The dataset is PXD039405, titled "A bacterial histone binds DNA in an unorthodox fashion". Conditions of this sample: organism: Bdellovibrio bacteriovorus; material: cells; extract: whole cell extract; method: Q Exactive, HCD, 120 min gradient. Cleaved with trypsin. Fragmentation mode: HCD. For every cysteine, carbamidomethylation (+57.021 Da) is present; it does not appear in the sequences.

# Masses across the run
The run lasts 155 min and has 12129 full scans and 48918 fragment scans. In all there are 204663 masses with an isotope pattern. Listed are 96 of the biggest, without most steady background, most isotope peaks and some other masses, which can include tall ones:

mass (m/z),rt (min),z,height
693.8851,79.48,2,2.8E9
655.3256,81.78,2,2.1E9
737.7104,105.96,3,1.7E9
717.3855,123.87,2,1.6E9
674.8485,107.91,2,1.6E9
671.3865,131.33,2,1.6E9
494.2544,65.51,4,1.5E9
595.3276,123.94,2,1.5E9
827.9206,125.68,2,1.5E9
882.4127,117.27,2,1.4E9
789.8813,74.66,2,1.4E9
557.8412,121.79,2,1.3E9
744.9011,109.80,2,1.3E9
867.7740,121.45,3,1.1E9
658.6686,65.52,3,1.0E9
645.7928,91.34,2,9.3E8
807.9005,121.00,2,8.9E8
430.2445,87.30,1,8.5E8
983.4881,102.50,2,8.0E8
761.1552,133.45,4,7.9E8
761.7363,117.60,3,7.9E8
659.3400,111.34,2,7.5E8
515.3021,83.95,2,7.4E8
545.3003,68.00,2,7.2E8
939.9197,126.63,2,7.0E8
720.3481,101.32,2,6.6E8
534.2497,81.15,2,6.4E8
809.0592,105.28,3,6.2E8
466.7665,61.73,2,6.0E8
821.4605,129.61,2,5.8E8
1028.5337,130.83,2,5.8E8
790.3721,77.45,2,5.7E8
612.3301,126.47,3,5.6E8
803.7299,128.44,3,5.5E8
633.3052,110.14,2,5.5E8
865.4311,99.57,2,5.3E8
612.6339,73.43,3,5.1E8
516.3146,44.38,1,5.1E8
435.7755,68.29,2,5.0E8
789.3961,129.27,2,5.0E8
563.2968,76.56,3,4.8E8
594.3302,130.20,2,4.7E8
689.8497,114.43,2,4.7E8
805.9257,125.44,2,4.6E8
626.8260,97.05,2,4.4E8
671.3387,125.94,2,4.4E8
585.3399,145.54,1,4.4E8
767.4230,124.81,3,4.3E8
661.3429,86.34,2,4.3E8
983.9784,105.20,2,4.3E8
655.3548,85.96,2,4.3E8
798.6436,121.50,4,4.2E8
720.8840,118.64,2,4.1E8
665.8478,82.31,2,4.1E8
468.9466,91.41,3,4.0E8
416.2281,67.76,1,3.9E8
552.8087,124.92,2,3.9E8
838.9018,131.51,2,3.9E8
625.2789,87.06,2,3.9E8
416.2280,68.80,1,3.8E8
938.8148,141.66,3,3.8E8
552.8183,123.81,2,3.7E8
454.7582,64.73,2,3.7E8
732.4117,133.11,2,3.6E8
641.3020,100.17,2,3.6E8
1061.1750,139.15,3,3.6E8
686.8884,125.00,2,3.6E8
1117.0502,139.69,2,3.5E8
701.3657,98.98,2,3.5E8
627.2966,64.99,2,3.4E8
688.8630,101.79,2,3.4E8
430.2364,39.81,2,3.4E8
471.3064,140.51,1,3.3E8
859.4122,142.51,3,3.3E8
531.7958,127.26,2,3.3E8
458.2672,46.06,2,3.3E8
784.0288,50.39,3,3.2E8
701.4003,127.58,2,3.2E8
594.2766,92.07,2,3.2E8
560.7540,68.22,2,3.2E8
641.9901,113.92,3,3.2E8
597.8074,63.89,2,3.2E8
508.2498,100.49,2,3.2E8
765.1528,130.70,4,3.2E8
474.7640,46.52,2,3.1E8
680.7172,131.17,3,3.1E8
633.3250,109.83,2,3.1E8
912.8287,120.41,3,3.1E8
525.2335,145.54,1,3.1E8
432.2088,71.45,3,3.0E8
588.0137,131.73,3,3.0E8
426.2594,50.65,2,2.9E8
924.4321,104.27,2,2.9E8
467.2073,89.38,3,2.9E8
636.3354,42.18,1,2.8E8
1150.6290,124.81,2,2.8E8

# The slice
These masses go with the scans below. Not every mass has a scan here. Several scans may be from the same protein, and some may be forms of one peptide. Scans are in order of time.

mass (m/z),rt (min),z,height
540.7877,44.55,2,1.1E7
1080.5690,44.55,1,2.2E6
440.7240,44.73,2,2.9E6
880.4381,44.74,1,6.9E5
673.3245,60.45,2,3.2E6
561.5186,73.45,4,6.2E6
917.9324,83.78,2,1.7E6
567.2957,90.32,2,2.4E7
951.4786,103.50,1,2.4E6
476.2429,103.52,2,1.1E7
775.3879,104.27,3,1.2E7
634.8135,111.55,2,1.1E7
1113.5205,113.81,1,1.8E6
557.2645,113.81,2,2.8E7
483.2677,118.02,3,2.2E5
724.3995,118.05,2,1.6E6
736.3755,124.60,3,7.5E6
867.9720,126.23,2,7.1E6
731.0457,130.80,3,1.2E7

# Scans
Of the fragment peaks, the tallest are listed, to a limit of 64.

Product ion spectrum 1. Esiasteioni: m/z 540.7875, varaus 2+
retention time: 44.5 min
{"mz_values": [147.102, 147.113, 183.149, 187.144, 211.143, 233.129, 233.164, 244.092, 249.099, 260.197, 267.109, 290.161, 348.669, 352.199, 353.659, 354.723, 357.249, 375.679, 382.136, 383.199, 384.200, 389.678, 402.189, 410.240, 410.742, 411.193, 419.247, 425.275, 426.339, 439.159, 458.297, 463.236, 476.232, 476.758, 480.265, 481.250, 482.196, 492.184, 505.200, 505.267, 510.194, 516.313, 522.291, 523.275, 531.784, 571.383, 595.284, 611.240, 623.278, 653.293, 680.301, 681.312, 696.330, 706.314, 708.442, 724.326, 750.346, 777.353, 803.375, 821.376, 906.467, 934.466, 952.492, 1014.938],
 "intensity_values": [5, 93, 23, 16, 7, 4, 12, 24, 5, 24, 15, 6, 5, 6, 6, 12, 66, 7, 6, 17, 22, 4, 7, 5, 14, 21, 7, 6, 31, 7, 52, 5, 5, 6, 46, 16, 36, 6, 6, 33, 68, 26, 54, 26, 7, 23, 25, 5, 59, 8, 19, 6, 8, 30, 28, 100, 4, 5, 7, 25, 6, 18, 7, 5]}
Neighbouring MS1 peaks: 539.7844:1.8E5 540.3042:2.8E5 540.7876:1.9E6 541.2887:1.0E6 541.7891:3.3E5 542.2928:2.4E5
Proposed peptide: AGDEHITPIK
Estimated confidence: confident
Other contenders: none
Source protein: Thioredoxin peroxidase (Bd3525, Q6MHL7)
Annotation: y1 +K 147.113, y2 +I 260.197, y3 +P 357.249, y4 +T 458.297, y5 +I 571.383, y6 +H 708.442, y6++ 354.723, y7++ +E 419.247, y8++ +D 476.758, y9++ +G 505.267, b3 +AGD 244.092, b5 +EH 510.194, b6 +I 623.278, b7 +T 724.326, b8 +P 821.376, b8++ 411.193, b9 +I 934.466, y7-H2O++ 410.240, b5-H2O 492.184, b7-H2O 706.314, b7-H2O++ 353.659, b8-H2O 803.375, b8-H2O++ 402.189, a5 482.196, a6 595.284, a7 696.330, a9 906.467, precursor-H2O++ 531.784, int(PI-CO) 183.149, int(PI) 211.143, int(EH-H2O) 249.099, int(EH) 267.109, int(HIT) 352.199, int(DEH) 382.136, int(ITPI) 425.275, int(GDEH) 439.159

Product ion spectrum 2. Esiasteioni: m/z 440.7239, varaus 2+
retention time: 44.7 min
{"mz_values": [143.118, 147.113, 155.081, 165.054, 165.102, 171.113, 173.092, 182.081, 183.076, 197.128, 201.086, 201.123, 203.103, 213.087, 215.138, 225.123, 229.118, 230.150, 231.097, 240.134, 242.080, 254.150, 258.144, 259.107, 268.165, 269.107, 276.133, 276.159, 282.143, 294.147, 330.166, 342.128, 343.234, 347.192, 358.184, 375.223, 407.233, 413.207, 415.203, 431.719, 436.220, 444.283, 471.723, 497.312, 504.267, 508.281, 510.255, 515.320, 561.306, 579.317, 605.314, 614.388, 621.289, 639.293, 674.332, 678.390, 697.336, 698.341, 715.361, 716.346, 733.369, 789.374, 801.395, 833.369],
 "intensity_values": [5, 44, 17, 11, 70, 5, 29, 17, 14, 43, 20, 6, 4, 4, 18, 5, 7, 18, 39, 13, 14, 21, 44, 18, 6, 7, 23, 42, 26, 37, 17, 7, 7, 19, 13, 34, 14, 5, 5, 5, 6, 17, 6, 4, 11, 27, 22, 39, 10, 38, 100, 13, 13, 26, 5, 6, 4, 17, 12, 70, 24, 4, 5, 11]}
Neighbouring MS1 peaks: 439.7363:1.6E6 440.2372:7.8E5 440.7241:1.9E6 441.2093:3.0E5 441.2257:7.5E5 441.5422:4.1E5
Proposed peptide: FQTEVEK
Estimated confidence: confident
Other contenders: none
Source protein: Ribosomal RNA small subunit methyltransferase H (rsmH, P62469)
Annotation: y1 +K 147.113, y2 +E 276.159, y3 +V 375.223, y4 +E 504.267, y5 +T 605.314, y6 +Q 733.369, b2 +FQ 276.133, y2-H2O 258.144, y6-H2O 715.361, y6-NH3 716.346, y6-H2O++ 358.184, b2-NH3 259.107, precursor-H2O++ 431.719, int(TEV) 330.166
Likely co-fragmented peptide: EAVATIM[+15.9949]K [z=2] - b2 201.086, y2 294.147, y3 407.233, y4 508.281, y5 579.317, y6 678.390

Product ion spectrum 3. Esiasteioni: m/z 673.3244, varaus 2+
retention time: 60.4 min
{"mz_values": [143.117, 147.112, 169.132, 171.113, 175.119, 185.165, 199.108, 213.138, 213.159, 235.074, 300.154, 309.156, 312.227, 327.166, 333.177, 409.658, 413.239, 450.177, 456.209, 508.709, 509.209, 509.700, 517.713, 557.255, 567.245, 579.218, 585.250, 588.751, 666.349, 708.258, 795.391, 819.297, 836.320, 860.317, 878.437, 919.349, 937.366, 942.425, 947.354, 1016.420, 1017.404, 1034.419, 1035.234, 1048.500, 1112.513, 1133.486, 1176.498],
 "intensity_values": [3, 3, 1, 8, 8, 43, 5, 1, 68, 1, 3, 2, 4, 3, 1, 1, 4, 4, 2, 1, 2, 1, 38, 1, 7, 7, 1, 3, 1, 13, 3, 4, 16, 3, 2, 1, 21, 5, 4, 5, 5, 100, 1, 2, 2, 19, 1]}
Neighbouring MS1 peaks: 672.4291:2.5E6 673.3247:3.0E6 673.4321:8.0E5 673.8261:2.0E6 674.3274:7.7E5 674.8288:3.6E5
Proposed peptide: VIVPTQEECDR
Estimated confidence: confident
Other contenders: none
Source protein: Ribosomal RNA small subunit methyltransferase H (rsmH, P62469)
Annotation: y1 +R 175.119, y3 +CD 450.177, y4 +E 579.218, y5 +E 708.258, y6 +Q 836.320, y7 +T 937.366, y8 +P 1034.419, y8++ 517.713, y9 +V 1133.486, y9++ 567.245, b2 +VI 213.159, b3 +V 312.227, y6-NH3 819.297, y6-H2O++ 409.658, y7-H2O 919.349, y8-H2O++ 508.709, a2 185.165, int(PT-CO) 171.113, int(PT) 199.108, int(PTQ-H2O) 309.156, int(PTQ) 327.166, int(PTQE) 456.209, int(PTQEE) 585.250

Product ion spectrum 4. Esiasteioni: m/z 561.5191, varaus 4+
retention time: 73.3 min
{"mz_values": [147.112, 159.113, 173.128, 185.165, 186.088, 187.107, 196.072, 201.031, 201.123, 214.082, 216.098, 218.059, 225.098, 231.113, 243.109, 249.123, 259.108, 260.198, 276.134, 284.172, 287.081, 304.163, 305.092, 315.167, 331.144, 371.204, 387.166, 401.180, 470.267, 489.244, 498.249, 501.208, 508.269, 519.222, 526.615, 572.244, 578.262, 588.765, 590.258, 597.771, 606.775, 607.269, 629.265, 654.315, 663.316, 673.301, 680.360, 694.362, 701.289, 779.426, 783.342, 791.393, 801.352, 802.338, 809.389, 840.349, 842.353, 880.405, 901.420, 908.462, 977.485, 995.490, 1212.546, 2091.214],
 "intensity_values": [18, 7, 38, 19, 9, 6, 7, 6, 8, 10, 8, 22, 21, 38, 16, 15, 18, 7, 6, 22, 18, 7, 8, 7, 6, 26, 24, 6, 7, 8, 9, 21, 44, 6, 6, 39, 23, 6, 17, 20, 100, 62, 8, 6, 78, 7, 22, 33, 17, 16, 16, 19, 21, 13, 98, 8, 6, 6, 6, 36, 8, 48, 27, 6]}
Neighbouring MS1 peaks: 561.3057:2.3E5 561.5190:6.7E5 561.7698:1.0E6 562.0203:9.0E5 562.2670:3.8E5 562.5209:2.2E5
Proposed peptide: EFQNAGATVIGCSVDSVHSHK
Estimated confidence: confident
Other contenders: none
Source protein: Thioredoxin peroxidase (Bd3525, Q6MHL7)
Annotation: y1 +K 147.112, y2 +H 284.172, y3 +S 371.204, y4 +H 508.269, y6 +SV 694.362, y7 +D 809.389, y8 +V 908.462, y9 +S 995.490, y9++ 498.249, y10++ +C 578.262, y11 +G 1212.546, y11++ 606.775, y12++ +I 663.316, b4 519.222, b5 +A 590.258, y9-H2O 977.485, y9-H2O++ 489.244, y11-H2O++ 597.771, y12-H2O++ 654.315, b2-H2O 259.108, b3-H2O 387.166, b4-H2O 501.208, b5-H2O 572.244, b6-H2O 629.265, b7-NH3 701.289, b8-H2O 801.352, b8-NH3 802.338, a2 249.123, int(SV-CO) 159.113, int(TV-CO) 173.128, int(NA) 186.088, int(SV) 187.107, int(TV) 201.123, int(GC) 218.059, int(HS) 225.098, int(QN) 243.109, int(FQ) 276.134, int(GCS-H2O) 287.081, int(GCS) 305.092, int(IGC) 331.144

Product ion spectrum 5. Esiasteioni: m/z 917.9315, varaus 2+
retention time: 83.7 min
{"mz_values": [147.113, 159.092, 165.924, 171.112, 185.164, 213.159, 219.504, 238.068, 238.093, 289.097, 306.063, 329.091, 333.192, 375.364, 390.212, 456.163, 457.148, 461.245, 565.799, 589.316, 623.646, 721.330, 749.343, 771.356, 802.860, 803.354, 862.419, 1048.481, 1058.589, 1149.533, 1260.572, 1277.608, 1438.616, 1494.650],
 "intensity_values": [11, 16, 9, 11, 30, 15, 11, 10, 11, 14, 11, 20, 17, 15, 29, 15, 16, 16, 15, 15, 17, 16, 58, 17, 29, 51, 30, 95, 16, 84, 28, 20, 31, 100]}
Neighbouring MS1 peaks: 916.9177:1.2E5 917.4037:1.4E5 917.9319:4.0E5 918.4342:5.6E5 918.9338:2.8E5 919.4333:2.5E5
Proposed peptide: VLQGCQTGELCQAGWK
Estimated confidence: confident
Other contenders: none
Source protein: Thioredoxin peroxidase (Bd3525, Q6MHL7)
Annotation: y1 +K 147.113, y2 +W 333.192, y3 +G 390.212, y4 +A 461.245, y5 +Q 589.316, y6 +C 749.343, y7 +L 862.419, y9 +GE 1048.481, y10 +T 1149.533, y11 +Q 1277.608, y13 +GC 1494.650, b2 +VL 213.159, y11-NH3 1260.572, y14-H2O++ 802.860, y14-NH3++ 803.354, a2 185.164, int(CQ) 289.097, imm(W) 159.092

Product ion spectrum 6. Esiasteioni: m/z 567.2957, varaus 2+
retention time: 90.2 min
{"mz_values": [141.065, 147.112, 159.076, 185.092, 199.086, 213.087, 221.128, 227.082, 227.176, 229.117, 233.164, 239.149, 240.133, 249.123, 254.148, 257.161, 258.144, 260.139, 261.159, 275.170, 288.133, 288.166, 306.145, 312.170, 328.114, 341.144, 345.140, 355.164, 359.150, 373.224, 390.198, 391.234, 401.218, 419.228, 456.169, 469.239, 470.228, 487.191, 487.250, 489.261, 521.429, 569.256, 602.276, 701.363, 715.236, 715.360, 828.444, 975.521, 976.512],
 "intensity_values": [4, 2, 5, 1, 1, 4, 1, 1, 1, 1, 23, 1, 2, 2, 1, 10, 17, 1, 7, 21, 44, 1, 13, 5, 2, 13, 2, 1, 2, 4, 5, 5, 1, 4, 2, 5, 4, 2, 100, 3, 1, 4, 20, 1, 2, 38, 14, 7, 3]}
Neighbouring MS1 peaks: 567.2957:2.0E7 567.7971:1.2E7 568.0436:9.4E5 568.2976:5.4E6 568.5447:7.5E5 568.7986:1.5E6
Proposed peptide: GTFIIDPDQK
Estimated confidence: confident
Other contenders: none
Source protein: Thioredoxin peroxidase (Bd3525, Q6MHL7)
Annotation: y1 +K 147.112, y2 +Q 275.170, y3 +D 390.198, y4 +P 487.250, y5 +D 602.276, y6 +I 715.360, y7 +I 828.444, y8 +F 975.521, b2 +GT 159.076, b3 +F 306.145, b4 +I 419.228, y2-H2O 257.161, y2-NH3 258.144, y4-H2O 469.239, y4-NH3 470.228, b2-H2O 141.065, b3-H2O 288.133, b4-H2O 401.218, a4 391.234, int(DP-CO) 185.092, int(DP) 213.087, int(TF-CO) 221.128, int(II) 227.176, int(ID) 229.117, int(FI-CO) 233.164, int(TF) 249.123, int(FI) 261.159, int(DPD) 328.114, int(PDQ) 341.144, int(DPDQ) 456.169

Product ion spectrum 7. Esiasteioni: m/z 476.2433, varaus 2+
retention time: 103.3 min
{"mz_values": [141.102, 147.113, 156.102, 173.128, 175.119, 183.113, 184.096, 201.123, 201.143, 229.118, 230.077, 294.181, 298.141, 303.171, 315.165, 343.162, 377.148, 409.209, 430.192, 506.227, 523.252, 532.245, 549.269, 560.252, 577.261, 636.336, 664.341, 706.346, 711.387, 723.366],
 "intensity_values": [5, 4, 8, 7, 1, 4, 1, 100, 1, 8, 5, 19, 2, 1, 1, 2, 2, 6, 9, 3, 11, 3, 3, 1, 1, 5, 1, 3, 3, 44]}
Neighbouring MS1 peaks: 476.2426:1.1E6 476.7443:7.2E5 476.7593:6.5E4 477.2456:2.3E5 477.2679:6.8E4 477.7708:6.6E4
Proposed peptide: DISLNDFK
Estimated confidence: confident
Other contenders: none
Source protein: Thioredoxin peroxidase (Bd3525, Q6MHL7)
Annotation: y1 +K 147.113, y2 +F 294.181, y3 +D 409.209, y4 +N 523.252, y5 +L 636.336, y6 +S 723.366, b2 +DI 229.118, y4-NH3 506.227, y6-NH3 706.346, b3-H2O 298.141, a2 201.123, int(ND) 230.077, int(SLN) 315.165, int(LND) 343.162, int(NDF) 377.148, int(SLND) 430.192

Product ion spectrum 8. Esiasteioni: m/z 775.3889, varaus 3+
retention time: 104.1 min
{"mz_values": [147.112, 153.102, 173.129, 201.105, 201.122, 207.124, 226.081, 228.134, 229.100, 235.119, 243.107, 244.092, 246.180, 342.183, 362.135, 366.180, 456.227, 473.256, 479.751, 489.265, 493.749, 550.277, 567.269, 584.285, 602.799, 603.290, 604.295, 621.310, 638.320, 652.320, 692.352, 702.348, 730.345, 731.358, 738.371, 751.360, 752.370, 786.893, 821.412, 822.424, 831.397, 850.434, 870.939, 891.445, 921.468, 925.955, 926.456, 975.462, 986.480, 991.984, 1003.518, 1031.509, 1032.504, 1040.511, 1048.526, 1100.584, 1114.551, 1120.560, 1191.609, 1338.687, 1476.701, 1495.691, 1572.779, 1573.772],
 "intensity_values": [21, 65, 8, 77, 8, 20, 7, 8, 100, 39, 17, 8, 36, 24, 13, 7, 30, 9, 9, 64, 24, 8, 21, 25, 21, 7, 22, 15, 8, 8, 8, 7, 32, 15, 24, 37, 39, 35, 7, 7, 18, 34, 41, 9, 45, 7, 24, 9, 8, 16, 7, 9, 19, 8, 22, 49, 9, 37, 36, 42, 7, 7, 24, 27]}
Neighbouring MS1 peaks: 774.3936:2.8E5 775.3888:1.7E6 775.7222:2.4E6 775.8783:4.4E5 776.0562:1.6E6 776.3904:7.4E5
Proposed peptide: PMINQPAPHFAAQAVFDGGEVK
Estimated confidence: confident
Other contenders: none
Source protein: Thioredoxin peroxidase (Bd3525, Q6MHL7)
Annotation: y1 +K 147.112, y2 +V 246.180, y5 +GGE 489.265, y6 +D 604.295, y7 +F 751.360, y8 +V 850.434, y9 +A 921.468, y11 +AQ 1120.560, y12 +A 1191.609, y13 +F 1338.687, y14++ +H 738.371, y15 +P 1572.779, y15++ 786.893, y16++ +A 822.424, y17++ +P 870.939, y19++ +NQ 991.984, y20++ +I 1048.526, b2 +PM 229.100, b3 +I 342.183, b4 +N 456.227, b5 +Q 584.285, b7 +PA 752.370, b9 +PH 986.480, b9++ 493.749, b11++ +FA 602.799, b12++ +A 638.320, b13++ +Q 702.348, b15 +AV 1573.772, b19++ 975.462, y10-H2O 1031.509, y10-NH3 1032.504, y18-H2O++ 925.955, y18-NH3++ 926.456, b5-NH3 567.269, a2 201.105, int(PH-CO) 207.124, int(GGE-H2O) 226.081, int(IN) 228.134, int(PH) 235.119, int(NQ) 243.107, int(GGE) 244.092, int(PAPHF) 550.277, int(PAPHFA) 621.310, int(PHFAAQ) 652.320

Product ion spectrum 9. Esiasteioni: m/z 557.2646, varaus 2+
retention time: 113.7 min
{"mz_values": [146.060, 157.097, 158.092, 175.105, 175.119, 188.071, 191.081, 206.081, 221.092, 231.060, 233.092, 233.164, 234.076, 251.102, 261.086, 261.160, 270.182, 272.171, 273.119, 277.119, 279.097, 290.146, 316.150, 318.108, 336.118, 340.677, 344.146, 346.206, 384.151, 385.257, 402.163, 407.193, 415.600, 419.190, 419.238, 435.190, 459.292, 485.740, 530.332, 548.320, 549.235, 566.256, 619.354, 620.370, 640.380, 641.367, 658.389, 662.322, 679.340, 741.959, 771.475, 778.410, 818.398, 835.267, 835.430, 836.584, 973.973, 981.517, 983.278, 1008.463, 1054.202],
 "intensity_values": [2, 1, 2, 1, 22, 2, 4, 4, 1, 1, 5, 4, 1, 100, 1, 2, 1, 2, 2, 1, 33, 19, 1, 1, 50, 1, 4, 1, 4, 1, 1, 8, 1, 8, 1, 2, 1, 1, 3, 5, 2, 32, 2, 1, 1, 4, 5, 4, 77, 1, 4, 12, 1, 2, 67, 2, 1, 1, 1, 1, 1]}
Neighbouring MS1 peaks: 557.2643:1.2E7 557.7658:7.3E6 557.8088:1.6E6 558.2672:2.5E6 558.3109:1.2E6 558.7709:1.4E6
Proposed peptide: DYGVLFEDR
Estimated confidence: confident
Other contenders: none
Source protein: Thioredoxin peroxidase (Bd3525, Q6MHL7)
Annotation: y1 +R 175.119, y2 +D 290.146, y3 +E 419.190, y4 +F 566.256, y5 +L 679.340, y6 +V 778.410, y7 +G 835.430, b2 +DY 279.097, b3 +G 336.118, b4 +V 435.190, y1-NH3 158.092, y2-NH3 273.119, y3-NH3 402.163, y4-NH3 549.235, y7-NH3 818.398, b2-H2O 261.086, b3-H2O 318.108, a2 251.102, a4 407.193, int(GV) 157.097, int(YG) 221.092, int(LF-CO) 233.164, int(LF) 261.160, int(GVL) 270.182, int(FE) 277.119
Likely co-fragmented peptide: DDLIQALAQK [z=2] - b2 231.060, b3 344.146, y3 346.206, y4 459.292, y5 530.332, y6 658.389, y7 771.475

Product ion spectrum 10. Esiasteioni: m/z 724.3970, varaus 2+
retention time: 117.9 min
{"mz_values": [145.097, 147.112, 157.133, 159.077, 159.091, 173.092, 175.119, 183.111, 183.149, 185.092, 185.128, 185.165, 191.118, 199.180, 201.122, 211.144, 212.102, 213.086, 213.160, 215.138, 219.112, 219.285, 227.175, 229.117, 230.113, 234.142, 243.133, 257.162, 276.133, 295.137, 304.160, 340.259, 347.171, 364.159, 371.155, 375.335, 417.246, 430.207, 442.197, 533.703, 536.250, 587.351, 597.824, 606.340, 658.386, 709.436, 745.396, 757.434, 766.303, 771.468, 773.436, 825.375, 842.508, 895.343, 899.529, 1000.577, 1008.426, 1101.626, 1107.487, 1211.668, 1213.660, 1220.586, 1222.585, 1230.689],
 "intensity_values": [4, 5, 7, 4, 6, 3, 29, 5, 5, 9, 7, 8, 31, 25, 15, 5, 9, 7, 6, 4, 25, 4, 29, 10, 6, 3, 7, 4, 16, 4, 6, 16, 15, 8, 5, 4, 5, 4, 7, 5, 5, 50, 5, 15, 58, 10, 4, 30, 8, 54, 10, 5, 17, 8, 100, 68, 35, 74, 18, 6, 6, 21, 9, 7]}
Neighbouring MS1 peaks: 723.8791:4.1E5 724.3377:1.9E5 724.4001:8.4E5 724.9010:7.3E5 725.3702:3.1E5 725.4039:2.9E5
Proposed peptide: AFQTTGALAGLIER
Estimated confidence: confident
Other contenders: none
Source protein: Ribosomal RNA small subunit methyltransferase H (rsmH, P62469)
Annotation: y1 +R 175.119, y2 +E 304.160, y3 +I 417.246, y5 +GL 587.351, y6 +A 658.386, y7 +L 771.468, y8 +A 842.508, y9 +G 899.529, y10 +T 1000.577, y11 +T 1101.626, b2 +AF 219.112, b3 +Q 347.171, y12-H2O 1211.668, y12-H2O++ 606.340, b4-H2O 430.207, a2 191.118, int(AL-CO) 157.133, int(TG) 159.077, int(AL) 185.128, int(LI-CO) 199.180, int(QT-H2O) 212.102, int(IE-CO) 215.138, int(LI) 227.175, int(QT) 230.113, int(IE) 243.133, int(FQ) 276.133

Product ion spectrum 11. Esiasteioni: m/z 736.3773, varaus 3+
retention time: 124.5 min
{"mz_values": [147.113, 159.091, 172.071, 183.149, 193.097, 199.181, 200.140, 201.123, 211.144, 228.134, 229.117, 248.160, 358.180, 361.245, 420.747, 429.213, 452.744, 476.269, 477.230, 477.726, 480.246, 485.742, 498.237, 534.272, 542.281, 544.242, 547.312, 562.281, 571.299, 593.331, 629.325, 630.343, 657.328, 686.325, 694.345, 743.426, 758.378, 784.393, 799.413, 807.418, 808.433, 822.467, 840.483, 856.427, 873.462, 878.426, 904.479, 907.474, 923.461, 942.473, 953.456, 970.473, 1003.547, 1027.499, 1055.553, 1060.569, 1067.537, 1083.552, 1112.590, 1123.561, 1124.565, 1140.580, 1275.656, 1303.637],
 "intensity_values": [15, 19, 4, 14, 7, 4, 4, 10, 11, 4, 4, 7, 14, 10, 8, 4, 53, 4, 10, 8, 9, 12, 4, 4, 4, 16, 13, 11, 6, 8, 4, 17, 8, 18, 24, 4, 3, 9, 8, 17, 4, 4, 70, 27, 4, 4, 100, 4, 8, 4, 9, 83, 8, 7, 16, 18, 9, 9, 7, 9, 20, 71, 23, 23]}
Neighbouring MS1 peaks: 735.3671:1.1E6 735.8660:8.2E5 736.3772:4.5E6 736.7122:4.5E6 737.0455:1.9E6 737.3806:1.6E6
Proposed peptide: WLRDDLGNLGYPLM[+15.9949]ADLTK
Estimated confidence: confident
Other contenders: none
Source protein: Thioredoxin peroxidase (Bd3525, Q6MHL7)
Annotation: y1 +K 147.113, y2 +T 248.160, y3 +L 361.245, y4 +D 476.269, y5 +A 547.312, y6 +M[+15.9949] 694.345, y7 +L 807.418, y8 +P 904.479, y8++ 452.744, y9 +Y 1067.537, y9++ 534.272, y10 +G 1124.565, b4 571.299, b5 +D 686.325, b6 +L 799.413, b7 +G 856.427, b8 +N 970.473, b8++ 485.742, b9 +L 1083.552, b9++ 542.281, b10 +G 1140.580, b11 +Y 1303.637, y6-CH4SO 630.343, y7-CH4SO 743.426, y8-CH4SO 840.483, y8-CH4SO++ 420.747, y9-CH4SO 1003.547, y10-CH4SO 1060.569, b8-NH3 953.456, b8-NH3++ 477.230, b10-NH3 1123.561, b10-NH3++ 562.281, a8 942.473, a10 1112.590, a11 1275.656, int(GN) 172.071, int(PL-CO) 183.149, int(NL-CO) 200.140, int(DL-CO) 201.123, int(PL) 211.144, int(NL) 228.134, int(DL) 229.117, int(PLM[+15.9949]) 358.180, int(PLM[+15.9949]A) 429.213, int(PLM[+15.9949]AD) 544.242, int(PLM[+15.9949]ADL) 657.328, imm(W) 159.091

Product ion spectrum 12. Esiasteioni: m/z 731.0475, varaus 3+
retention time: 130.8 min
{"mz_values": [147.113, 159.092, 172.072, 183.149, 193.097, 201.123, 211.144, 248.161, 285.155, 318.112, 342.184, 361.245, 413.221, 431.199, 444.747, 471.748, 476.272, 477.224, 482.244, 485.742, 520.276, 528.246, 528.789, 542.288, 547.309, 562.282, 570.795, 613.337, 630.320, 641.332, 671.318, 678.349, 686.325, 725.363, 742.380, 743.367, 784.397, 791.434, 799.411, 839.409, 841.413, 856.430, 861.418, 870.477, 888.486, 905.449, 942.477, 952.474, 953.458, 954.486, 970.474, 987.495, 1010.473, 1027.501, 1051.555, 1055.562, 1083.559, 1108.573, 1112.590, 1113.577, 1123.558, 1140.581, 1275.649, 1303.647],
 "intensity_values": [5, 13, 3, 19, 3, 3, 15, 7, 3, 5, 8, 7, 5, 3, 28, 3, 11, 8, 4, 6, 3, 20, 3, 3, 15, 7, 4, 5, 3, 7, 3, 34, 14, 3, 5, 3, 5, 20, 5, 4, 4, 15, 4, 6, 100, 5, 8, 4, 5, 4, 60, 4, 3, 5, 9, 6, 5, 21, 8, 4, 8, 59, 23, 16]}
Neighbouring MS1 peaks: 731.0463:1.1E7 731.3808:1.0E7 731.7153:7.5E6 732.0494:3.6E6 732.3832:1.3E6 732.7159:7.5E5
Relative to scan 11, this peptide measures about 15.99 Da lighter. Recurring here: scan 11's b9++, b10, b11, y1, y2, y3, y4 and y5. Moved by the same mass, divided by the ion's charge: that scan's y6 to 678.349, y7 to 791.434, y8 to 888.486, y8++ to 444.747, y9 to 1051.555.
Proposed peptide: WLRDDLGNLGYPLMADLTK
Estimated confidence: confident
Other contenders: none
Source protein: Thioredoxin peroxidase (Bd3525, Q6MHL7)
Annotation: y1 +K 147.113, y2 +T 248.161, y3 +L 361.245, y4 +D 476.272, y5 +A 547.309, y6 +M 678.349, y7 +L 791.434, y8 +P 888.486, y8++ 444.747, y9 +Y 1051.555, y10 +G 1108.573, b5 686.325, b6 +L 799.411, b7 +G 856.430, b8 +N 970.474, b8++ 485.742, b9 +L 1083.559, b9++ 542.288, b10 +G 1140.581, b10++ 570.795, b11 +Y 1303.647, y8-H2O 870.477, b7-NH3 839.409, b8-H2O 952.474, b8-NH3++ 477.224, b10-NH3 1123.558, b10-NH3++ 562.282, a8 942.477, a9 1055.562, a10 1112.590, a11 1275.649, int(GN) 172.072, int(PL-CO) 183.149, int(PL) 211.144, int(LGN) 285.155, int(MAD) 318.112, int(PLM) 342.184, int(PLMA) 413.221, int(LMAD) 431.199, int(PLMAD) 528.246, int(PLMADL) 641.332, imm(W) 159.092

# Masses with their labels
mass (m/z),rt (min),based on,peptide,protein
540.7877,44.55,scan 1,AGDEHITPIK,Thioredoxin peroxidase (Q6MHL7)
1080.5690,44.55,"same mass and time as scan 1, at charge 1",AGDEHITPIK,Thioredoxin peroxidase (Q6MHL7)
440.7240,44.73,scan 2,FQTEVEK,rsmH
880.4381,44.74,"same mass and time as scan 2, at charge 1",FQTEVEK,rsmH
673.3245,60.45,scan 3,VIVPTQEECDR,rsmH
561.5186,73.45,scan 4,EFQNAGATVIGCSVDSVHSHK,Thioredoxin peroxidase (Q6MHL7)
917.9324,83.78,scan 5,VLQGCQTGELCQAGWK,Thioredoxin peroxidase (Q6MHL7)
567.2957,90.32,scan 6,GTFIIDPDQK,Thioredoxin peroxidase (Q6MHL7)
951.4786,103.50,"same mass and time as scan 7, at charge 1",DISLNDFK,Thioredoxin peroxidase (Q6MHL7)
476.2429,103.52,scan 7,DISLNDFK,Thioredoxin peroxidase (Q6MHL7)
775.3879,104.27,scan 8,PMINQPAPHFAAQAVFDGGEVK,Thioredoxin peroxidase (Q6MHL7)
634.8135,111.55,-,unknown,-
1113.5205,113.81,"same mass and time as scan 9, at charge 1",DYGVLFEDR,Thioredoxin peroxidase (Q6MHL7)
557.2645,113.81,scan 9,DYGVLFEDR,Thioredoxin peroxidase (Q6MHL7)
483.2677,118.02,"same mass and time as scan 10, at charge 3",AFQTTGALAGLIER,rsmH
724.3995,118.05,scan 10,AFQTTGALAGLIER,rsmH
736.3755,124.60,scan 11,WLRDDLGNLGYPLM[+15.9949]ADLTK,Thioredoxin peroxidase (Q6MHL7)
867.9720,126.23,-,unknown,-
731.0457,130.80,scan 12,WLRDDLGNLGYPLMADLTK,Thioredoxin peroxidase (Q6MHL7)

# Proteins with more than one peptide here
- Scans 1, 4, 5, 6, 7, 8, 9, 11 and 12: 8 peptides of Thioredoxin peroxidase (Bd3525, Q6MHL7). These scans cover residues 2-31, 61-81, 83-101, 106-114, 120-129 and 150-175 of its 175 residues.
- Scans 2, 3 and 10: 3 peptides of Ribosomal RNA small subunit methyltransferase H (rsmH, P62469). These scans cover residues 96-102, 204-217 and 295-305 of its 328 residues.